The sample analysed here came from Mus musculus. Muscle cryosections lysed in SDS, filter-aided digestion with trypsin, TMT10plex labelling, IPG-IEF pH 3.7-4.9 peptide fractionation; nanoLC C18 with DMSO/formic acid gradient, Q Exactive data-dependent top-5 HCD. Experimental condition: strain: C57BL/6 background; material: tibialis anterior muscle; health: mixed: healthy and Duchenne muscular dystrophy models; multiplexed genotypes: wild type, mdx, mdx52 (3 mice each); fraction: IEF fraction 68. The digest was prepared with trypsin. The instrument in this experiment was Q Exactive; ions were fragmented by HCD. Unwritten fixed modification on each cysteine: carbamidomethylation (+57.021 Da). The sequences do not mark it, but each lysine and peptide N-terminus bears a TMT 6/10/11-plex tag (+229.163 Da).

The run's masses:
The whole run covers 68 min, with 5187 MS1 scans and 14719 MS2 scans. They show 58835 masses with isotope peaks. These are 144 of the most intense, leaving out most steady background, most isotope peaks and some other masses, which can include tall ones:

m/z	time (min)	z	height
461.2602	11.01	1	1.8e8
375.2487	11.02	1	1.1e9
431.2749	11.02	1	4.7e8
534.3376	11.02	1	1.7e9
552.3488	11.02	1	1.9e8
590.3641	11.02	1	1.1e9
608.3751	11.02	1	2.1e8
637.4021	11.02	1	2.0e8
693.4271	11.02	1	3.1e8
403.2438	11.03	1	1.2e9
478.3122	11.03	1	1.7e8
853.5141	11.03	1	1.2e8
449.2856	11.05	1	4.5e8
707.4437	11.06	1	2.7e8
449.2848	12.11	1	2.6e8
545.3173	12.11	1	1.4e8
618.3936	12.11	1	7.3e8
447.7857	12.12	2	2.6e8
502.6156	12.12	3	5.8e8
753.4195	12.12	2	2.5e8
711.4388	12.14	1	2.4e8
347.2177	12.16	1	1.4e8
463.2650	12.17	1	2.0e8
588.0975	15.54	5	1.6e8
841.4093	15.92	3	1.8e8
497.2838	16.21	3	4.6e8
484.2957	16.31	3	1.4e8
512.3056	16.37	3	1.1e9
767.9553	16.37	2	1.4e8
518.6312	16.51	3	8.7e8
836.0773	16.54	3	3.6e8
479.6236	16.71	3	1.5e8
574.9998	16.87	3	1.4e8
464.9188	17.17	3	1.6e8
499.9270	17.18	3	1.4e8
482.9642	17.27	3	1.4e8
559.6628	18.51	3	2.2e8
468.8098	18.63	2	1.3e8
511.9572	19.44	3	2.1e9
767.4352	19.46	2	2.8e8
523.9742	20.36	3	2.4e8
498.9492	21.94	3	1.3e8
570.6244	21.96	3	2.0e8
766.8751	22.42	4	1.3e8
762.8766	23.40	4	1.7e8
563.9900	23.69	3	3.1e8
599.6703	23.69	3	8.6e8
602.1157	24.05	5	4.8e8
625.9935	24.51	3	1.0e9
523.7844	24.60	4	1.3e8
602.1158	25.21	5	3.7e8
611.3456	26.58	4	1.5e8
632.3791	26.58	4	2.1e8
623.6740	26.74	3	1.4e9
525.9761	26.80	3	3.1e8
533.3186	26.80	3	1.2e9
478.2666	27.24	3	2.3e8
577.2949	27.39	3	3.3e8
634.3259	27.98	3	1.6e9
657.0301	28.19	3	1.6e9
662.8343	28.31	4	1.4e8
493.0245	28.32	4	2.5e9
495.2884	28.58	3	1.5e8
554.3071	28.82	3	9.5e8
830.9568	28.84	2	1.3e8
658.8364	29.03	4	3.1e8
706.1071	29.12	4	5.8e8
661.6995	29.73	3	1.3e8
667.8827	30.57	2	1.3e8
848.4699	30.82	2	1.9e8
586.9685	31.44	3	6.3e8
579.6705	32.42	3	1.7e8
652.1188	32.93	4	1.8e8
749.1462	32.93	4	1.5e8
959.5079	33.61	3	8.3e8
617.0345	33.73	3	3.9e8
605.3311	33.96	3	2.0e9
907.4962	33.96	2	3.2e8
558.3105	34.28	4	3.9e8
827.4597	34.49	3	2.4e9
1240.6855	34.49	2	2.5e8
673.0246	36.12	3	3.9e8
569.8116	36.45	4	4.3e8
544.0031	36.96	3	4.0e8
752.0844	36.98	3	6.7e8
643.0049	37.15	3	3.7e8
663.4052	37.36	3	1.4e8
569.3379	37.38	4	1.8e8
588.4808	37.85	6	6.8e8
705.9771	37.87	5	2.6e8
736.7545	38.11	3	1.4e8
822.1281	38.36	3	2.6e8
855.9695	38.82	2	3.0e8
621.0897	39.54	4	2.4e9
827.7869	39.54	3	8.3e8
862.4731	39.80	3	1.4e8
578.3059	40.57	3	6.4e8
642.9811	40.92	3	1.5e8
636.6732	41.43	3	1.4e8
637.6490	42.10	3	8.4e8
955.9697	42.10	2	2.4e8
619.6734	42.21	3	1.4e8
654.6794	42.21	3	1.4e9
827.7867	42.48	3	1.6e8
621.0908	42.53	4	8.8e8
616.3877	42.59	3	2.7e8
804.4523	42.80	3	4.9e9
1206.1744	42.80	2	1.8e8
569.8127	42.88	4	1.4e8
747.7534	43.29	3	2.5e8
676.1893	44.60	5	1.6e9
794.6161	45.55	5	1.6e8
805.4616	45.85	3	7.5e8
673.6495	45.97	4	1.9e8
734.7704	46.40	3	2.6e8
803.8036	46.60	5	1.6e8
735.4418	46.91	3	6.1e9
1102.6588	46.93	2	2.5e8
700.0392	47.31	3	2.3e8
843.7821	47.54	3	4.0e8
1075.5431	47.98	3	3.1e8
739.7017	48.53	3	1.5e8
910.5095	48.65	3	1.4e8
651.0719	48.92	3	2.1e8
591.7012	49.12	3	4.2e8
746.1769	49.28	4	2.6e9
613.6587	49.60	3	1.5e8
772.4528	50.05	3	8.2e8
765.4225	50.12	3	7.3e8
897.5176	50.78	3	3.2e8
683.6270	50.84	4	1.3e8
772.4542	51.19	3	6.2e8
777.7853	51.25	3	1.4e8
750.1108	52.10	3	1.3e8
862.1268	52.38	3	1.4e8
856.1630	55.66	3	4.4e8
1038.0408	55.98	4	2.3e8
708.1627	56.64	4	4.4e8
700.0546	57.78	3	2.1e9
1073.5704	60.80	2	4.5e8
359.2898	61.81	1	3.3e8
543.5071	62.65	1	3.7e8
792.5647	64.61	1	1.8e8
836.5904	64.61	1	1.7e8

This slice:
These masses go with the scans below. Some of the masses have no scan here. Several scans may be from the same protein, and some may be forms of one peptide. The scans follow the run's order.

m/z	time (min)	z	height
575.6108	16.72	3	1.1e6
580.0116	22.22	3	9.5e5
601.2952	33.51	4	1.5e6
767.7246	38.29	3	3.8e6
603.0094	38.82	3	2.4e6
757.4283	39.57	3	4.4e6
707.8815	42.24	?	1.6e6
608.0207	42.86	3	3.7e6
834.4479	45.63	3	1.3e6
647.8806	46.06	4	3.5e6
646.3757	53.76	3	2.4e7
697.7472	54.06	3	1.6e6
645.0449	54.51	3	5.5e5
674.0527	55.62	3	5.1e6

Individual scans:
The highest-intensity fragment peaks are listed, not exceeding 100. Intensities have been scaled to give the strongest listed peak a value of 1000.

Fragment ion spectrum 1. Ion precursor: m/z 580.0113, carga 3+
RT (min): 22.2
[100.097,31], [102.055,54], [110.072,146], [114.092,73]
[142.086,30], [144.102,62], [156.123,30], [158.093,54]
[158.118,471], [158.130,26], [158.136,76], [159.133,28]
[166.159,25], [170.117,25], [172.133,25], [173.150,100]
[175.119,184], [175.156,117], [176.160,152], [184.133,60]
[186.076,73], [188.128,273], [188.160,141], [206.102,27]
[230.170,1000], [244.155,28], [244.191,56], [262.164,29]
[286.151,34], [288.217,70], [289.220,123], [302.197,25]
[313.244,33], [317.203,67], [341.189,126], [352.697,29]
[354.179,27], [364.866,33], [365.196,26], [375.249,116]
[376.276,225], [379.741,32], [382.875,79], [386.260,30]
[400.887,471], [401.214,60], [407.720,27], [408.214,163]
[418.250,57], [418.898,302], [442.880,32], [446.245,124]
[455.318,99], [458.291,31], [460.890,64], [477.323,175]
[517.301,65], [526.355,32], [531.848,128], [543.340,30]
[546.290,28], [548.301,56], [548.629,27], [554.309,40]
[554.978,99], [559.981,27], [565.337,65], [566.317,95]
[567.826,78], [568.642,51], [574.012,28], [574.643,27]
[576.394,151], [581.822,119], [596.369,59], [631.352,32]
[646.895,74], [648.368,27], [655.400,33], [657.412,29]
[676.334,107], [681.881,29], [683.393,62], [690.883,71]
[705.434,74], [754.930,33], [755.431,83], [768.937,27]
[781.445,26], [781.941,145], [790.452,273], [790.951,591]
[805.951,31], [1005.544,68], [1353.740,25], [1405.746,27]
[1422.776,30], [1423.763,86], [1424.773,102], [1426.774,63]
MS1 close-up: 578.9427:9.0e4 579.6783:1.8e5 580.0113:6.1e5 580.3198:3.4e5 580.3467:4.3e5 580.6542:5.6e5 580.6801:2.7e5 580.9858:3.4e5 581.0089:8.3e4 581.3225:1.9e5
Candidates, best first:
* SETEKEVTK (firm)
Source protein: Caveolae-associated protein 4 (Cavin4, A2AMM0)
Ion assignments: 376.276 = y(1); 477.323 = y(2); 576.394 = y(3); 705.434 = y(4); 531.848 = y(5)++; 596.369 = y(6)++; 646.895 = y(7)++; 317.203 = b(1); 446.245 = b(2); 676.334 = b(4); 517.301 = b(5)++; 581.822 = b(6)++; 631.352 = b(7)++; 681.881 = b(8)++; 418.250 = a(2); 574.012 = p-H2O+++; 102.055 = imm. E; 230.170 = whole tag

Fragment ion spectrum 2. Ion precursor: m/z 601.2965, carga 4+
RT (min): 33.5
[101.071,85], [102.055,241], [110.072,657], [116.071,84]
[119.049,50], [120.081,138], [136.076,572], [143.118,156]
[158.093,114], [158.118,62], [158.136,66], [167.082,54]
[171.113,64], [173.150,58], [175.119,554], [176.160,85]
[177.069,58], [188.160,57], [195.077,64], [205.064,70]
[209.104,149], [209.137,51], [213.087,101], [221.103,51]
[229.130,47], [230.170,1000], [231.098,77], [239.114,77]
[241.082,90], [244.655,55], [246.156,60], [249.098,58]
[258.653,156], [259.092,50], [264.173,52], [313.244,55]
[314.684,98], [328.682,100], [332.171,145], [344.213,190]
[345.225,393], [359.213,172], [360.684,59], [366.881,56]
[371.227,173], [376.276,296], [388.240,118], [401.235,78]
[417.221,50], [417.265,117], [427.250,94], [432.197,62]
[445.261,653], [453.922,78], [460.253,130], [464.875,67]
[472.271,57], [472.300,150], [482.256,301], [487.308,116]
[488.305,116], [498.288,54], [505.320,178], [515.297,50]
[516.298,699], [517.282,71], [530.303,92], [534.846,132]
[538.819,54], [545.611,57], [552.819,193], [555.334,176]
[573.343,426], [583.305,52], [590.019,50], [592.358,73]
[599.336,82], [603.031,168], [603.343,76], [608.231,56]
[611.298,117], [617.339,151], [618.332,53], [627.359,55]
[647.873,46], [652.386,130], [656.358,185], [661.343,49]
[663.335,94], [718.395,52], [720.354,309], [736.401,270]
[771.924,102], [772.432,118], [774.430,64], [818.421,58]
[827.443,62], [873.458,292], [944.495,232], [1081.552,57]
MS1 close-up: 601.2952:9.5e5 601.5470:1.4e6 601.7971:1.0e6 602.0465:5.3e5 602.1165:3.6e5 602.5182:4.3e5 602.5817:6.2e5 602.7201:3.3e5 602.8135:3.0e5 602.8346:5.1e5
Candidates, best first:
* NTAM[+15.9949]GLEEETHAHYIDVAR (firm)
Source protein: Serine/threonine-protein kinase SMG1 (Smg1, Q8BKX6)
Ion assignments: 175.119 = y(1); 246.156 = y(2); 345.225 = y(3); 460.253 = y(4); 736.401 = y(6); 873.458 = y(7); 944.495 = y(8); 1081.552 = y(9); 344.213 = b(1); 445.261 = b(2); 516.298 = b(3); 663.335 = b(4); 720.354 = b(5); 158.093 = y(1)-NH3; 229.130 = y(2)-NH3; 718.395 = y(6)-H2O; 427.250 = b(2)-H2O; 498.288 = b(3)-H2O; 599.336 = b(4)-CH4SO; 656.358 = b(5)-CH4SO; 417.265 = a(2); 488.305 = a(3); 143.118 = internal-GL-CO; 171.113 = internal-GL; 177.069 = internal-M[+15.9949]G-CO; 205.064 = internal-M[+15.9949]G; 209.104 = internal-HA; 213.087 = internal-ET-H2O; 221.103 = internal-TH-H2O; 231.098 = internal-ET; 239.114 = internal-TH; 241.082 = internal-EE-H2O; 259.092 = internal-EE; 102.055 = imm. E; 110.072 = imm. H; 136.076 = imm. Y; 230.170 = whole tag

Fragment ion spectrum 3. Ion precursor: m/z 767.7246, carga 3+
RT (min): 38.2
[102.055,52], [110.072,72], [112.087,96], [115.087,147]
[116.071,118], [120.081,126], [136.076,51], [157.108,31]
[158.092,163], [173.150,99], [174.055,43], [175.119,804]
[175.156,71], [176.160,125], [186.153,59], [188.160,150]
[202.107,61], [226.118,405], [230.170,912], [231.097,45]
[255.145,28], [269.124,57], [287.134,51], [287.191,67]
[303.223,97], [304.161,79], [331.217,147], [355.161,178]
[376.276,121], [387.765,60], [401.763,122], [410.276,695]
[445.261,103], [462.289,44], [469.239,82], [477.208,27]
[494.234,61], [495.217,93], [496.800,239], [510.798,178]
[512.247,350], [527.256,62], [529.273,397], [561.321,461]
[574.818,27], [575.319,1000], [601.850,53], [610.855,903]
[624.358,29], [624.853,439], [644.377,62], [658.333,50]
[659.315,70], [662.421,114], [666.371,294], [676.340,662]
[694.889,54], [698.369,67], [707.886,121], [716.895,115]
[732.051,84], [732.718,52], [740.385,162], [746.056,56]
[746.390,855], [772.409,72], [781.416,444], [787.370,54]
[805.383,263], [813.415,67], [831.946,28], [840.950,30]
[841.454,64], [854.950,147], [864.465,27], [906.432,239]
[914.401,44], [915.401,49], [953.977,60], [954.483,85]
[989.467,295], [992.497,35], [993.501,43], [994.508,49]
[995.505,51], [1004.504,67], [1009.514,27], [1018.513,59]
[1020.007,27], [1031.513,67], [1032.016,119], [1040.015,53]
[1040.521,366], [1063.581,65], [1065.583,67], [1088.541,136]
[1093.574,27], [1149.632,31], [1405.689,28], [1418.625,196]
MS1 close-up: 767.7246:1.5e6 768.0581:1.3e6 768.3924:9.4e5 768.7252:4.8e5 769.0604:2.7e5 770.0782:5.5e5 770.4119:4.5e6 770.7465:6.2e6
Candidates, best first:
* TNKW[+31.9898]EVM[+15.9949]TEFPQER (good)
Source protein: Kelch-like protein 41 (Klhl41, A2AUC9)
Ion assignments: 175.119 = y(1); 304.161 = y(2); 529.273 = y(4); 676.340 = y(5); 805.383 = y(6); 906.432 = y(7); 331.217 = b(1); 445.261 = b(2); 401.763 = b(3)++; 510.798 = b(4)++; 1149.632 = b(5); 575.319 = b(5)++; 624.853 = b(6)++; 698.369 = b(7)++; 813.415 = b(9)++; 157.108 = y(1)-H2O; 158.092 = y(1)-NH3; 287.134 = y(2)-NH3; 512.247 = y(4)-NH3; 658.333 = y(5)-H2O; 659.315 = y(5)-NH3; 787.370 = y(6)-H2O; 989.467 = y(8)-CH4SO; 1088.541 = y(9)-CH4SO; 740.385 = b(8)-NH3++; 303.223 = a(1); 746.390 = p-CH4SO+++; 355.161 = internal-PQE; 102.055 = imm. E; 112.087 = imm. R-NH3; 120.081 = imm. F; 230.170 = whole tag

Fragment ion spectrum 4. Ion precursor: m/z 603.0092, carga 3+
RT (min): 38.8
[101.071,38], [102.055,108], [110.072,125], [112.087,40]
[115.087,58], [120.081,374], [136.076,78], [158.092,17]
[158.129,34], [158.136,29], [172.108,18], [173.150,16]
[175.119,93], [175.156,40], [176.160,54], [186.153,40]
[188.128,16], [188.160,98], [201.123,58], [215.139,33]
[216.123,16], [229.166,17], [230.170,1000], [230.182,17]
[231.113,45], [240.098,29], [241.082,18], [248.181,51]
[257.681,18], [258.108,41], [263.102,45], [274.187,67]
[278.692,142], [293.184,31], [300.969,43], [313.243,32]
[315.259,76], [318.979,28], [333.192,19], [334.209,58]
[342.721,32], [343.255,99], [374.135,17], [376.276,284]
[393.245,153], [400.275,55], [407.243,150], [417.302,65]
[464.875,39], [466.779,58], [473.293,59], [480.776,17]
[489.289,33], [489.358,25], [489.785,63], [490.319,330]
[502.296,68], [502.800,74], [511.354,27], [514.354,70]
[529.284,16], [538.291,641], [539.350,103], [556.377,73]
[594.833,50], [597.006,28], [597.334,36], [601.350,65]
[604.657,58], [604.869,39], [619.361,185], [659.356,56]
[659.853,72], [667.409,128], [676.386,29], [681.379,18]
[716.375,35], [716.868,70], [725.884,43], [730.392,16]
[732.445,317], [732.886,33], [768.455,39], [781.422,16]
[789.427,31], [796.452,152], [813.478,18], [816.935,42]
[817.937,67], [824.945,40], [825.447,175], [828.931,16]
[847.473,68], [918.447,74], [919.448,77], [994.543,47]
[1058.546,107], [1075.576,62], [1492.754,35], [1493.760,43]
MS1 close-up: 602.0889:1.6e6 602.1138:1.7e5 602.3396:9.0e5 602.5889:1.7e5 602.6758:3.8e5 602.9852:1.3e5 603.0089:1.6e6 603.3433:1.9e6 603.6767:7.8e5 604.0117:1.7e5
Candidates, best first:
* LGRQEFDLENK (firm)
Source protein: Phosphoglucomutase-like protein 5 (Pgm5, Q8BZF8)
Ion assignments: 376.276 = y(1); 490.319 = y(2); 619.361 = y(3); 732.445 = y(4); 847.473 = y(5); 994.543 = y(6); 732.886 = y(10)++; 343.255 = b(1); 400.275 = b(2); 556.377 = b(3); 278.692 = b(3)++; 342.721 = b(4)++; 813.478 = b(5); 407.243 = b(5)++; 480.776 = b(6)++; 1075.576 = b(7); 538.291 = b(7)++; 594.833 = b(8)++; 659.356 = b(9)++; 716.375 = b(10)++; 473.293 = y(2)-NH3; 601.350 = y(3)-H2O; 539.350 = b(3)-NH3; 667.409 = b(4)-NH3; 334.209 = b(4)-NH3++; 796.452 = b(5)-NH3; 1058.546 = b(7)-NH3; 529.284 = b(7)-H2O++; 315.259 = a(1); 597.006 = p-H2O+++; 597.334 = p-NH3+++; 240.098 = internal-QE-H2O; 258.108 = internal-QE; 263.102 = internal-FD; 101.071 = imm. Q; 102.055 = imm. E; 112.087 = imm. R-NH3; 120.081 = imm. F; 230.170 = whole tag; 659.853 = b(9)++ isotope

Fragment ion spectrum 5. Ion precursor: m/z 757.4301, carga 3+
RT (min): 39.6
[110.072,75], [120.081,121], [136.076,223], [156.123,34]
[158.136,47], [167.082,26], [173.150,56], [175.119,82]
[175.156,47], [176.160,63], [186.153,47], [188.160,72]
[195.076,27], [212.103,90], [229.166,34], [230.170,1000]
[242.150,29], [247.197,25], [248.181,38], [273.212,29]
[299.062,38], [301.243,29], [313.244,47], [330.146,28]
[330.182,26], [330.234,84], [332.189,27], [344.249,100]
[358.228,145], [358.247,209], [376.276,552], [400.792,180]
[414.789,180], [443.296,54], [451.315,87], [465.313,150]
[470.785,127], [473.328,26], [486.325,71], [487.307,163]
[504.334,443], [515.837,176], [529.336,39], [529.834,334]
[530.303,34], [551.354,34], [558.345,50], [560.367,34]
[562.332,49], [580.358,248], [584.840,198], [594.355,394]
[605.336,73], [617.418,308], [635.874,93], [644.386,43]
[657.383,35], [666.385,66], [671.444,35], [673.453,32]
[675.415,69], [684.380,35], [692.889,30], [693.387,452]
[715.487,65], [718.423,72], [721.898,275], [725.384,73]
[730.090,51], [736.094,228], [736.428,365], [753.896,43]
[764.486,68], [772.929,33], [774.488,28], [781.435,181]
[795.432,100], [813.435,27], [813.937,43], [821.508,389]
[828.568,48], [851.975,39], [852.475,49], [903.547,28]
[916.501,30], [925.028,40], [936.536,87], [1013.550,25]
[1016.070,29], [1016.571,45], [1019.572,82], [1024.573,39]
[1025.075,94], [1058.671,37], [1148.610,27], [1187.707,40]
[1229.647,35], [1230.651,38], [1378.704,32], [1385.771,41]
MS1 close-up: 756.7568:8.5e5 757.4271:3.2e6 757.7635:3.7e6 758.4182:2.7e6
Candidates, best first:
* QKITEEM[+15.9949]DGFLQK (firm)
Source protein: Phosphomannomutase 2 (Pmm2, Q9Z2M7)
Ion assignments: 376.276 = y(1); 504.334 = y(2); 617.418 = y(3); 764.486 = y(4); 821.508 = y(5); 936.536 = y(6); 358.228 = b(1); 715.487 = b(2); 358.247 = b(2)++; 828.568 = b(3); 414.789 = b(3)++; 465.313 = b(4)++; 1058.671 = b(5); 529.834 = b(5)++; 1187.707 = b(6); 594.355 = b(6)++; 725.384 = b(8)++; 753.896 = b(9)++; 486.325 = y(2)-H2O; 487.307 = y(2)-NH3; 1019.572 = y(7)-CH4SO; 1148.610 = y(8)-CH4SO; 1378.704 = y(10)-CH4SO; 1385.771 = b(8)-CH4SO; 330.234 = a(1); 736.094 = p-CH4SO+++; 120.081 = imm. F; 230.170 = whole tag; 736.428 = p-CH4SO+++ isotope

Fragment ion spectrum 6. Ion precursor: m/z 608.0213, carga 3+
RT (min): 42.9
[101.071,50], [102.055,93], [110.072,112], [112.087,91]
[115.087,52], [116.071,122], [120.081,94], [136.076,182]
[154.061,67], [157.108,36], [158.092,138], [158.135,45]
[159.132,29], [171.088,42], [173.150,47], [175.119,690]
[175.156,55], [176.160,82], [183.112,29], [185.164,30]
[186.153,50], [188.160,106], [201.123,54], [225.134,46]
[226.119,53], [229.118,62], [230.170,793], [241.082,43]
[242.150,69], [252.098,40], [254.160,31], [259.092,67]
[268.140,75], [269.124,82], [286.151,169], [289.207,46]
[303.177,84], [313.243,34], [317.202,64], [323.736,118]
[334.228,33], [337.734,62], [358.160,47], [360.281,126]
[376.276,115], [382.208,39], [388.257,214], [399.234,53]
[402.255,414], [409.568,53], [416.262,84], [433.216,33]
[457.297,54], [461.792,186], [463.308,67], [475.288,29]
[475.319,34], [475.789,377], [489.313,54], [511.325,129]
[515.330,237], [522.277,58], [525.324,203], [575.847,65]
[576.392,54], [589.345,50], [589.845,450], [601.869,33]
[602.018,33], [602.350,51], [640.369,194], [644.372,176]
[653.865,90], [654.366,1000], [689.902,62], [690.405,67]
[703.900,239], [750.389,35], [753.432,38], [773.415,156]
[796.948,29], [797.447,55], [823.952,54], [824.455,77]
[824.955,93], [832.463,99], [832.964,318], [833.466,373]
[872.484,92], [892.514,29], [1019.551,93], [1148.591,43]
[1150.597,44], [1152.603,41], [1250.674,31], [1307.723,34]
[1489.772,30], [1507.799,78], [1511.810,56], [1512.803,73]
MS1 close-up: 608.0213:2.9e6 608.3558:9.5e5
Candidates, best first:
* SKEFVEEVIQR (firm)
Source protein: von Willebrand factor (Vwf, Q8CIZ8)
Ion assignments: 175.119 = y(1); 303.177 = y(2); 416.262 = y(3); 515.330 = y(4); 644.372 = y(5); 773.415 = y(6); 872.484 = y(7); 1019.551 = y(8); 1148.591 = y(9); 753.432 = y(10)++; 317.202 = b(1); 337.734 = b(2)++; 402.255 = b(3)++; 475.789 = b(4)++; 525.324 = b(5)++; 589.845 = b(6)++; 1307.723 = b(7); 654.366 = b(7)++; 703.900 = b(8)++; 157.108 = y(1)-H2O; 158.092 = y(1)-NH3; 286.151 = y(2)-NH3; 399.234 = y(3)-NH3; 289.207 = a(1); 602.018 = p-H2O+++; 602.350 = p-NH3+++; 201.123 = internal-VE-CO; 229.118 = internal-VE; 241.082 = internal-EE-H2O; 242.150 = internal-IQ; 259.092 = internal-EE; 358.160 = internal-VEE; 101.071 = imm. Q; 102.055 = imm. E; 112.087 = imm. R-NH3; 120.081 = imm. F; 230.170 = whole tag

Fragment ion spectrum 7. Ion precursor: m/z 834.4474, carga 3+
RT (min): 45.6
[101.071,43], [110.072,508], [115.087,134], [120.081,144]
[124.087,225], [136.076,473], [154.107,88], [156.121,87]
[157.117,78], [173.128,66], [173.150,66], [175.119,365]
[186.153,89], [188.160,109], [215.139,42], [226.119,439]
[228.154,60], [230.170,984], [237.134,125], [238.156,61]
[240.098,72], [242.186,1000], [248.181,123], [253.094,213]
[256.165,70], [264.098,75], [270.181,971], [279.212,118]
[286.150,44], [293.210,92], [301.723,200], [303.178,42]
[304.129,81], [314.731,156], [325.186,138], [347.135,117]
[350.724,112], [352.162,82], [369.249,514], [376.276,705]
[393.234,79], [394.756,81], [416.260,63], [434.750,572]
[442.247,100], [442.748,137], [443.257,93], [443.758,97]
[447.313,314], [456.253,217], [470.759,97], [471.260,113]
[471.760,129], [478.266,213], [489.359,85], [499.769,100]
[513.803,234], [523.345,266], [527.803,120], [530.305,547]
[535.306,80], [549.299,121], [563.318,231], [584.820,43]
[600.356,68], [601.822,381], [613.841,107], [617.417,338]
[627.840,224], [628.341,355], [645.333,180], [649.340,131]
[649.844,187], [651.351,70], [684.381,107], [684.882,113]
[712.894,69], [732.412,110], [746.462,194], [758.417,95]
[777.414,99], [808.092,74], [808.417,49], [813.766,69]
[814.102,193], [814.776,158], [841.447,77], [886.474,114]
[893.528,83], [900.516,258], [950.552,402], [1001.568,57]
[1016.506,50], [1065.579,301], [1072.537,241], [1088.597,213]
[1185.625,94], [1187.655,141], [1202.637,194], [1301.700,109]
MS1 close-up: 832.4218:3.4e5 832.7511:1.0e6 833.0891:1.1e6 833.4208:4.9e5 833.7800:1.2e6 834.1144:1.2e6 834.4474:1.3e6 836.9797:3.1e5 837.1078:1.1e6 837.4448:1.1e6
Candidates, best first: no peptide assigned

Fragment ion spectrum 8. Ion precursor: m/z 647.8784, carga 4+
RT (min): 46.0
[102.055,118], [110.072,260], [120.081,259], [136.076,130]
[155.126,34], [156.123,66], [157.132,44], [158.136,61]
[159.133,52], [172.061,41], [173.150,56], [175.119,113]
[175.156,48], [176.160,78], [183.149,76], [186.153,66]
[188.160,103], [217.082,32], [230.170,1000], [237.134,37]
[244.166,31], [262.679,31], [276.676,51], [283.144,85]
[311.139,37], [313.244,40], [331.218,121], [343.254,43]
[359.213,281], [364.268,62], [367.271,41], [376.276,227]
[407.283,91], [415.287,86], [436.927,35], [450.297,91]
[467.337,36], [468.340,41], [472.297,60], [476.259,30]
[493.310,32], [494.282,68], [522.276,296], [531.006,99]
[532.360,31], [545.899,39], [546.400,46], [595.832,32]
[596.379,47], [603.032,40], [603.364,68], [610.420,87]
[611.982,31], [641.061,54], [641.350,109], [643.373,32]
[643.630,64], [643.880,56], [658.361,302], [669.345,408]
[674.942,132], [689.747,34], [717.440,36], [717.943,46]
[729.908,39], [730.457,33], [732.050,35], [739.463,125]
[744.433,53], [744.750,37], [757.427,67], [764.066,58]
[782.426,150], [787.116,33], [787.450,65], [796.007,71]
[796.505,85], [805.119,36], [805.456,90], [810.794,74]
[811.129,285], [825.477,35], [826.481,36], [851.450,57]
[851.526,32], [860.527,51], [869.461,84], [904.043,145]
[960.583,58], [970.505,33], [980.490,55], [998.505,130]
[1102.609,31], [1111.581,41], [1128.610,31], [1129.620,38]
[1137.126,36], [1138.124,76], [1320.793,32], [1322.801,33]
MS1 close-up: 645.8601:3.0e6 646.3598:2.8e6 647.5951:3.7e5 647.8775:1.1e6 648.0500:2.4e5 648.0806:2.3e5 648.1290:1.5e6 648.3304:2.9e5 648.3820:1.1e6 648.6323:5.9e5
Candidates, best first:
* EYFLSEIEEEKKK (firm)
Source protein: Kelch-like protein 41 (Klhl41, A2AUC9)
Ion assignments: 376.276 = y(1); 367.271 = y(2)++; 545.899 = y(3)++; 364.268 = y(3)+++; 610.420 = y(4)++; 407.283 = y(4)+++; 674.942 = y(5)++; 450.297 = y(5)+++; 739.463 = y(6)++; 493.310 = y(6)+++; 796.007 = y(7)++; 531.006 = y(7)+++; 860.527 = y(8)++; 904.043 = y(9)++; 603.032 = y(9)+++; 960.583 = y(10)++; 689.747 = y(11)+++; 359.213 = b(1); 522.276 = b(2); 669.345 = b(3); 782.426 = b(4); 869.461 = b(5); 998.505 = b(6); 1111.581 = b(7); 730.457 = y(6)-H2O++; 851.526 = y(8)-H2O++; 851.450 = b(5)-H2O; 980.490 = b(6)-H2O; 331.218 = a(1); 494.282 = a(2); 641.350 = a(3); 970.505 = a(6); 643.373 = p-H2O++++; 643.630 = p-NH3++++; 217.082 = internal-SE; 283.144 = internal-YF-CO; 311.139 = internal-YF; 102.055 = imm. E; 120.081 = imm. F; 136.076 = imm. Y; 230.170 = whole tag; 546.400 = y(3)++ isotope; 603.364 = y(9)+++ isotope; 643.880 = p-NH3++++ isotope; 796.505 = y(7)++ isotope

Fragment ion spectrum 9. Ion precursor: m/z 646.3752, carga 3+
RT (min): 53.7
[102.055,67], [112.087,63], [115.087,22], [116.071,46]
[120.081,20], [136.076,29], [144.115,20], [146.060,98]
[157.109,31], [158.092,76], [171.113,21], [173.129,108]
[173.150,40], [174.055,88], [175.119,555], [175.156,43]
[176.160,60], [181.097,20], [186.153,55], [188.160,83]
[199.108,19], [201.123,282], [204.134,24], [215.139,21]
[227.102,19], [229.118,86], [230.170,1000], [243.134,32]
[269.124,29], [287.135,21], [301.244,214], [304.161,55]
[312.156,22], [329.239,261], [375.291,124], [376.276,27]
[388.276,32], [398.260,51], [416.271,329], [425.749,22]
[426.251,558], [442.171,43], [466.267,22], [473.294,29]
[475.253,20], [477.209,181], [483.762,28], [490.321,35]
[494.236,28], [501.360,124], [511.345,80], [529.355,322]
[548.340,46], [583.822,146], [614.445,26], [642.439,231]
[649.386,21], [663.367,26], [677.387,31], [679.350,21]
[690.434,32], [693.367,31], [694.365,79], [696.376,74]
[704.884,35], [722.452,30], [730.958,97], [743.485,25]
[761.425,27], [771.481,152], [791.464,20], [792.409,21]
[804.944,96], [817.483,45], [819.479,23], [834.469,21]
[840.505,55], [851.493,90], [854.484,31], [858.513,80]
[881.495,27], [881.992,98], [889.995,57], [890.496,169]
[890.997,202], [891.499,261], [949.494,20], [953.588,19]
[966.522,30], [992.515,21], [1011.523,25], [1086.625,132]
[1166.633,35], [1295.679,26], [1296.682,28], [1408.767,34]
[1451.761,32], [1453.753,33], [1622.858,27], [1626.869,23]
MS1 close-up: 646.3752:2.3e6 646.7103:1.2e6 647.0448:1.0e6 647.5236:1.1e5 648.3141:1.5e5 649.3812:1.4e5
Candidates, best first:
* VSILESLDKW[+3.9949]ER (good)
Source protein: cAMP-dependent protein kinase type I-alpha regulatory subunit (Prkar1a, Q9DBC7)
Ion assignments: 175.119 = y(1); 304.161 = y(2); 494.236 = y(3); 851.493 = y(4); 426.251 = y(4)++; 966.522 = y(5); 483.762 = y(5)++; 1166.633 = y(7); 583.822 = y(7)++; 1295.679 = y(8); 1408.767 = y(9); 704.884 = y(9)++; 761.425 = y(10)++; 804.944 = y(11)++; 329.239 = b(1); 416.271 = b(2); 529.355 = b(3); 642.439 = b(4); 771.481 = b(5); 858.513 = b(6); 1086.625 = b(8); 722.452 = b(9)++; 817.483 = b(10)++; 157.109 = y(1)-H2O; 158.092 = y(1)-NH3; 287.135 = y(2)-NH3; 477.209 = y(3)-NH3; 834.469 = y(4)-NH3; 949.494 = y(5)-NH3; 475.253 = y(5)-NH3++; 696.376 = y(9)-NH3++; 398.260 = b(2)-H2O; 511.345 = b(3)-H2O; 840.505 = b(6)-H2O; 953.588 = b(7)-H2O; 301.244 = a(1); 388.276 = a(2); 501.360 = a(3); 614.445 = a(4); 743.485 = a(5); 173.129 = internal-SI-CO; 201.123 = internal-SI; 215.139 = internal-LE-CO; 229.118 = internal-LD; 243.134 = internal-LE; 473.294 = internal-DK; 548.340 = internal-KW[+3.9949]; 663.367 = internal-DKW[+3.9949]; 677.387 = internal-KW[+3.9949]E; 792.409 = internal-DKW[+3.9949]E; 102.055 = imm. E; 112.087 = imm. R-NH3; 230.170 = whole tag; 1296.682 = y(8) isotope

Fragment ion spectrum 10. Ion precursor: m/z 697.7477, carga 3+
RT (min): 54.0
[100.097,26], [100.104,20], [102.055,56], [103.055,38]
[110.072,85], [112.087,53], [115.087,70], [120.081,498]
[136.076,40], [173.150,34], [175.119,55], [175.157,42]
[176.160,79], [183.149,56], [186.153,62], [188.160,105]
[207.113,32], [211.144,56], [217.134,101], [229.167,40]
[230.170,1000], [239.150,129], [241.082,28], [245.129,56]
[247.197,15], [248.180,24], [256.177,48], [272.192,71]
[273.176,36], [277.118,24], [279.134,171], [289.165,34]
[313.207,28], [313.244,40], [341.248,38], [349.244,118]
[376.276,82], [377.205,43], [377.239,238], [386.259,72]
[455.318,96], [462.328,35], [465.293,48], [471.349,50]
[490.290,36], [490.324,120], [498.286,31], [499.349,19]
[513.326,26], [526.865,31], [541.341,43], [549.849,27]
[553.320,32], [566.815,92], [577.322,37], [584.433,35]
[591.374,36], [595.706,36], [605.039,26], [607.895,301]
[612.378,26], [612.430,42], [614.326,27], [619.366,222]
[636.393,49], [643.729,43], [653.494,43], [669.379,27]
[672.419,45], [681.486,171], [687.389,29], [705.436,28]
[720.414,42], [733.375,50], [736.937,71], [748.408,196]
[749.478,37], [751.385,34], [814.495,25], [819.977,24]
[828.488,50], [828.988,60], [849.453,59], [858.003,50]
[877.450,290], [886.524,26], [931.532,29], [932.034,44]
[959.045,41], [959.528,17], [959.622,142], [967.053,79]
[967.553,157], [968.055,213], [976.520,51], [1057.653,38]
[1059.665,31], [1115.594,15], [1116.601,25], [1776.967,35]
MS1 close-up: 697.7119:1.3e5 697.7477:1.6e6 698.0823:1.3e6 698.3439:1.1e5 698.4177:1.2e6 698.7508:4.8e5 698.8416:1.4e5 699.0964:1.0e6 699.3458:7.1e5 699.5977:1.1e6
Candidates, best first:
* FLEEEVRPLLKPY (firm)
Source protein: Adenylosuccinate lyase (Adsl, P54822)
Ion assignments: 279.134 = y(2); 636.393 = y(3); 749.478 = y(4); 959.622 = y(6); 607.895 = y(8)++; 672.419 = y(9)++; 736.937 = y(10)++; 858.003 = y(12)++; 377.239 = b(1); 490.324 = b(2); 619.366 = b(3); 748.408 = b(4); 877.450 = b(5); 976.520 = b(6); 566.815 = b(7)++; 549.849 = y(7)-NH3++; 1115.594 = b(7)-NH3; 349.244 = a(1); 462.328 = a(2); 591.374 = a(3); 720.414 = a(4); 849.453 = a(5); 584.433 = internal-LLK; 681.486 = internal-PLLK; 102.055 = imm. E; 112.087 = imm. R-NH3; 120.081 = imm. F; 136.076 = imm. Y; 230.170 = whole tag

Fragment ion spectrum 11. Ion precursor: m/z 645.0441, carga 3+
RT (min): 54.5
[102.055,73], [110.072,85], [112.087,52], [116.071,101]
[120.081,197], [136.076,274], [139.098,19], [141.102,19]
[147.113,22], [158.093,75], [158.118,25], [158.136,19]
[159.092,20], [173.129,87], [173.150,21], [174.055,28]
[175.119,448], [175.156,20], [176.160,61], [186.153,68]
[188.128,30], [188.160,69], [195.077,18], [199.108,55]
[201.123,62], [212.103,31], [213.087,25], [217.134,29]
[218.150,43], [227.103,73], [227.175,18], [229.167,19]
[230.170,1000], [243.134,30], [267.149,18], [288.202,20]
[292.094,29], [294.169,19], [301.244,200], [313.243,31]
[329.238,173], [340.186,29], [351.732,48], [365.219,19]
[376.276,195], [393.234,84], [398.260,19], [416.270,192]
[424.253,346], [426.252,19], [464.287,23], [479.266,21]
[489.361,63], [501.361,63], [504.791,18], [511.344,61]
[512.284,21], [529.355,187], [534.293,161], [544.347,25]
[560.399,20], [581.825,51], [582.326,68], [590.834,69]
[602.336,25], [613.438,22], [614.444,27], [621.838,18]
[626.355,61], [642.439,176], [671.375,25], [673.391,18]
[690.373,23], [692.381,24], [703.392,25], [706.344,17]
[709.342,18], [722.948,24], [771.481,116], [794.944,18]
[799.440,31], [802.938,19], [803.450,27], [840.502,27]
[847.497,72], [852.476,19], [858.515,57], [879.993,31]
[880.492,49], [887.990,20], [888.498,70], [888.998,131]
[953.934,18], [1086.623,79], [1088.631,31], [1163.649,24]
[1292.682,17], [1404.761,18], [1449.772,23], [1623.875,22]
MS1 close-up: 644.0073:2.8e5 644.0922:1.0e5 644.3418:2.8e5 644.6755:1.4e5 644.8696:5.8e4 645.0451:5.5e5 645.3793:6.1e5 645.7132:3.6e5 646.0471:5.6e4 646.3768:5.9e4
Against scan 9, this peptide measures about 3.99 Da lighter. Recurring here: that scan's b(1), b(2), b(3), b(4), b(5), b(6), b(8) and y(1). Moved by the same mass, divided by the ion's charge: that scan's y(4) to 847.497, y(4)++ to 424.253, y(7)++ to 581.825, y(9) to 1404.761, y(11)++ to 802.938.
Candidates, best first:
* VSILESLDKWER (firm)
Source protein: cAMP-dependent protein kinase type I-alpha regulatory subunit (Prkar1a, Q9DBC7)
Ion assignments: 175.119 = y(1); 847.497 = y(4); 424.253 = y(4)++; 581.825 = y(7)++; 1404.761 = y(9); 802.938 = y(11)++; 329.238 = b(1); 416.270 = b(2); 529.355 = b(3); 642.439 = b(4); 771.481 = b(5); 858.515 = b(6); 1086.623 = b(8); 158.093 = y(1)-NH3; 398.260 = b(2)-H2O; 511.344 = b(3)-H2O; 840.502 = b(6)-H2O; 301.244 = a(1); 501.361 = a(3); 614.444 = a(4); 673.391 = internal-KWE; 102.055 = imm. E; 112.087 = imm. R-NH3; 159.092 = imm. W; 230.170 = whole tag; 582.326 = y(7)++ isotope

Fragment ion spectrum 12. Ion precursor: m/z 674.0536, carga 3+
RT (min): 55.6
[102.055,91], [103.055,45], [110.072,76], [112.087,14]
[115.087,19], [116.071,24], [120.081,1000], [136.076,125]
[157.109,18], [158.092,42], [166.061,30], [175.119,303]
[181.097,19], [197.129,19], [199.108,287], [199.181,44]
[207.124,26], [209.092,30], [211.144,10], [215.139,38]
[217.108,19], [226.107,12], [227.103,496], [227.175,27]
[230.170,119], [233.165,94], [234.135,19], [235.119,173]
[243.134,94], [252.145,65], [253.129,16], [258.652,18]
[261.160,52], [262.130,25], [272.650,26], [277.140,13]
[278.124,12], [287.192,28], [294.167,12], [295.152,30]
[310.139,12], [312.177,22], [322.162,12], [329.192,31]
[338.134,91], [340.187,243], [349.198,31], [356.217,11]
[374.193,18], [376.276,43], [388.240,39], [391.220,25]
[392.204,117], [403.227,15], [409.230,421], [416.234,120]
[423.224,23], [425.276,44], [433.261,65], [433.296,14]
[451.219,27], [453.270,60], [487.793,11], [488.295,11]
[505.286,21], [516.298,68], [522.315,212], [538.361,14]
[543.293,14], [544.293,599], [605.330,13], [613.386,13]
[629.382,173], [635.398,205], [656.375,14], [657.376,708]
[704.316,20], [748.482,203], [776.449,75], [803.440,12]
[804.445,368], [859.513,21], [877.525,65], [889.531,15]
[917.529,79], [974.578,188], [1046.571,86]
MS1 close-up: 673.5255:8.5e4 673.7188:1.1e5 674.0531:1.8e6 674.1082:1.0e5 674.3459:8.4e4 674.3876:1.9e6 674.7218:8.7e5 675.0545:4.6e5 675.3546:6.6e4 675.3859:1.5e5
Candidates, best first:
* GEQLFLEPELIIPHR (firm)
Source protein: Sphingomyelin phosphodiesterase 4 (Smpd4, Q6ZPR5)
Ion assignments: 175.119 = y(1); 312.177 = y(2); 409.230 = y(3); 522.315 = y(4); 635.398 = y(5); 748.482 = y(6); 877.525 = y(7); 974.578 = y(8); 487.793 = y(8)++; 287.192 = b(1); 416.234 = b(2); 544.293 = b(3); 657.376 = b(4); 804.445 = b(5); 917.529 = b(6); 1046.571 = b(7); 157.109 = y(1)-H2O; 158.092 = y(1)-NH3; 294.167 = y(2)-H2O; 295.152 = y(2)-NH3; 391.220 = y(3)-H2O; 392.204 = y(3)-NH3; 505.286 = y(4)-NH3; 859.513 = y(7)-H2O; 388.240 = a(2); 516.298 = a(3); 629.382 = a(4); 776.449 = a(5); 889.531 = a(6); 199.108 = internal-EP-CO; 199.181 = internal-LI-CO; 207.124 = internal-PH-CO; 209.092 = internal-EP-H2O; 211.144 = internal-IP; 215.139 = internal-LE-CO; 227.103 = internal-EP; 227.175 = internal-LI; 233.165 = internal-LF-CO; 235.119 = internal-PH; 243.134 = internal-LE; 261.160 = internal-LF; 340.187 = internal-LEP; 356.217 = internal-ELI; 453.270 = internal-PELI; 102.055 = imm. E; 110.072 = imm. H; 112.087 = imm. R-NH3; 120.081 = imm. F; 230.170 = whole tag; 488.295 = y(8)++ isotope

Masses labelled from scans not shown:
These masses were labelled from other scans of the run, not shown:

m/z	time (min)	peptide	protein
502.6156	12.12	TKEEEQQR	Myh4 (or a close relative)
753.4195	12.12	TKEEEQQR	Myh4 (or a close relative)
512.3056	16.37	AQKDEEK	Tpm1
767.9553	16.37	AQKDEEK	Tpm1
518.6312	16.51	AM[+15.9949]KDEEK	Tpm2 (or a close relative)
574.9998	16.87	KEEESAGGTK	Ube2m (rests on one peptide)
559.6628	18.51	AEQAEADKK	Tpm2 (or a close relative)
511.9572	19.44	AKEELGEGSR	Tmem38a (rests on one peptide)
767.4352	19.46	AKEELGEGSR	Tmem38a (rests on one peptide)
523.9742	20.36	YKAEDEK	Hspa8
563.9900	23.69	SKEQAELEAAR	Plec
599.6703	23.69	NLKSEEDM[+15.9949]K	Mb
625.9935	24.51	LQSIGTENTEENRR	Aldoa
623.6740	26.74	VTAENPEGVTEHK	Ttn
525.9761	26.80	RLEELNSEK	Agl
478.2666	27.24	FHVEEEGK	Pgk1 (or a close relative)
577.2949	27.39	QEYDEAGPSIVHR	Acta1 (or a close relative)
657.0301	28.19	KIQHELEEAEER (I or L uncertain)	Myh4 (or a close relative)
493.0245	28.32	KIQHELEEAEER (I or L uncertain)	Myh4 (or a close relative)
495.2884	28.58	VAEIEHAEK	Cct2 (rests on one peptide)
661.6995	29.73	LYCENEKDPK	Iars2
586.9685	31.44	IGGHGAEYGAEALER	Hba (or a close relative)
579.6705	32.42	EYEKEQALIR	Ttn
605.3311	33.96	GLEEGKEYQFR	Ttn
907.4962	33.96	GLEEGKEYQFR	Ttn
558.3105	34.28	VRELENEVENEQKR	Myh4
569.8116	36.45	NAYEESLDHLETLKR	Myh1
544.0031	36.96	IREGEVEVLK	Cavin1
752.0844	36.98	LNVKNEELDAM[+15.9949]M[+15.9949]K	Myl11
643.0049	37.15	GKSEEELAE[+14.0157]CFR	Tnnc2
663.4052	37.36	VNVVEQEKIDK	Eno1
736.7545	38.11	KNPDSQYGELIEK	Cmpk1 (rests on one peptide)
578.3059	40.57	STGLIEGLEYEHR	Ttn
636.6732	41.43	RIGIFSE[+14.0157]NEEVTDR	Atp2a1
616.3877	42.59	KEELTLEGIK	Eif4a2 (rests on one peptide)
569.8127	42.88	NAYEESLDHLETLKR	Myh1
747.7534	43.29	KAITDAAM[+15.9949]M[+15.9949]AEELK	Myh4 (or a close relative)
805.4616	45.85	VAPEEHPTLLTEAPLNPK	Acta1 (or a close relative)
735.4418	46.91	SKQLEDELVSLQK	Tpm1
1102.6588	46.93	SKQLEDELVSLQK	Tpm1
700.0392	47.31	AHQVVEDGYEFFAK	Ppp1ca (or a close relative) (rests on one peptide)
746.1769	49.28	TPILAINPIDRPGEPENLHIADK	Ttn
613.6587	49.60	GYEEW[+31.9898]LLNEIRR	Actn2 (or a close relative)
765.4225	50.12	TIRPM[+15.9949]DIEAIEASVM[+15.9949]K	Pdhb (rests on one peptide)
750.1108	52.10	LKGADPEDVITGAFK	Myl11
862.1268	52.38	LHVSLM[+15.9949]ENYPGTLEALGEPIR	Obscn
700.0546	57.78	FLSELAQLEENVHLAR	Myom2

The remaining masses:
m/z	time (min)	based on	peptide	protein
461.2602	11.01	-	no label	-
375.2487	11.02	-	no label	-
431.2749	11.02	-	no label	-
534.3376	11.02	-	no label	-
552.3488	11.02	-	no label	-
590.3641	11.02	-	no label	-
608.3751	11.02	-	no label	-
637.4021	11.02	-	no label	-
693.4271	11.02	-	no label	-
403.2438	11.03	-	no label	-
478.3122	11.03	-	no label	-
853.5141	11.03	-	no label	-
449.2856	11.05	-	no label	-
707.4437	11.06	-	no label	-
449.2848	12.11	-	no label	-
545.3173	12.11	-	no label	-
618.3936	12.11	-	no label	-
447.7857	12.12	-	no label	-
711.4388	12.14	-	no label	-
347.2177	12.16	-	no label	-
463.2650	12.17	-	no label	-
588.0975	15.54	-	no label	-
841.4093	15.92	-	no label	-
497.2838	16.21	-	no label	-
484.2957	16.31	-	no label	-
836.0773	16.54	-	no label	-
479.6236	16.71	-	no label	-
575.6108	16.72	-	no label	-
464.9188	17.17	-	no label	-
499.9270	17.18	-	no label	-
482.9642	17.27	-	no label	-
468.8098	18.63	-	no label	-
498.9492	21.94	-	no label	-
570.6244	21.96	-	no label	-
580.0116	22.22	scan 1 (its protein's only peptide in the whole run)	SETEKEVTK	Cavin4 (rests on one peptide)
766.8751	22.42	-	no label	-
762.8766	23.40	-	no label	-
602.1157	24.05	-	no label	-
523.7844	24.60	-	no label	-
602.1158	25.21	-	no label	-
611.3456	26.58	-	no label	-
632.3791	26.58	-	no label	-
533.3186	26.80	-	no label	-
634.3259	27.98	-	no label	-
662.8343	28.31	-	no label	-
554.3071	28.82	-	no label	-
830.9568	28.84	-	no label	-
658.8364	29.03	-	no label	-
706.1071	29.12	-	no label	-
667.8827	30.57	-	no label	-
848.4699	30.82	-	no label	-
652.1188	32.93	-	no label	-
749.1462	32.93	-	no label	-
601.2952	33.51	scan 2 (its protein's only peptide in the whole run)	NTAM[+15.9949]GLEEETHAHYIDVAR	Smg1 (rests on one peptide)
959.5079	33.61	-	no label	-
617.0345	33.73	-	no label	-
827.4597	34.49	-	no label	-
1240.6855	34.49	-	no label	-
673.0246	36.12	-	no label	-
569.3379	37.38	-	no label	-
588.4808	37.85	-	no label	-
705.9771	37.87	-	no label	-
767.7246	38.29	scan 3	TNKW[+31.9898]EVM[+15.9949]TEFPQER	Klhl41
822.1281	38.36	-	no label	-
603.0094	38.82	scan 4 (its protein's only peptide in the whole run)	LGRQEFDLENK	Pgm5 (rests on one peptide)
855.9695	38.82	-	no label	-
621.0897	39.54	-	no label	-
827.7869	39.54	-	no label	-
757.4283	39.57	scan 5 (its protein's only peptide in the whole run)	QKITEEM[+15.9949]DGFLQK	Pmm2 (rests on one peptide)
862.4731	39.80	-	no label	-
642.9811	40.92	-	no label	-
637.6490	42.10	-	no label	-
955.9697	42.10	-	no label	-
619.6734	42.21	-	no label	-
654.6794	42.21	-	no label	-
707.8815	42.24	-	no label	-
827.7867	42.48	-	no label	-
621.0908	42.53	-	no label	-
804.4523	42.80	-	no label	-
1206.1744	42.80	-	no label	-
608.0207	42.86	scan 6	SKEFVEEVIQR	Vwf
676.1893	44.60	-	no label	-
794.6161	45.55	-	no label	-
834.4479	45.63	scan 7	no label	-
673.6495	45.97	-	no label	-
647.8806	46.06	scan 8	EYFLSEIEEEKKK	Klhl41
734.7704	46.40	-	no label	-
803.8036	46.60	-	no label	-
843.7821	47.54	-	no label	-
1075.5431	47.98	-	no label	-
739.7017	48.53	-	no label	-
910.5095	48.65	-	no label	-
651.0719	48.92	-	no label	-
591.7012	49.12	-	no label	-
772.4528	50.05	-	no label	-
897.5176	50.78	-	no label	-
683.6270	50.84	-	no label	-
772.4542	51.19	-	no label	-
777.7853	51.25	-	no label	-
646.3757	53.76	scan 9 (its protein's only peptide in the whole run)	VSILESLDKW[+3.9949]ER	Prkar1a (rests on one peptide)
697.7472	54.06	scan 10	FLEEEVRPLLKPY	Adsl
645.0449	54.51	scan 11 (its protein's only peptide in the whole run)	VSILESLDKWER	Prkar1a (rests on one peptide)
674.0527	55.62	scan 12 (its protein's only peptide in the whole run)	GEQLFLEPELIIPHR	Smpd4 (rests on one peptide)
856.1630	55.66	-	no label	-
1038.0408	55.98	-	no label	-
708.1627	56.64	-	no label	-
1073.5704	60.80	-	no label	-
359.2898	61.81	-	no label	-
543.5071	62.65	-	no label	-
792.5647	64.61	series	likely a PEG-type polymer or detergent, one of a series 44.026 Da apart in neutral mass	-
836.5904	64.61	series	likely a PEG-type polymer or detergent, one of a series 44.026 Da apart in neutral mass	-

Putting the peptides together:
- Scans 3 and 8: 2 peptides of Kelch-like protein 41 (Klhl41, A2AUC9). These scans cover residues 60-72 and 519-532 of its 606 residues.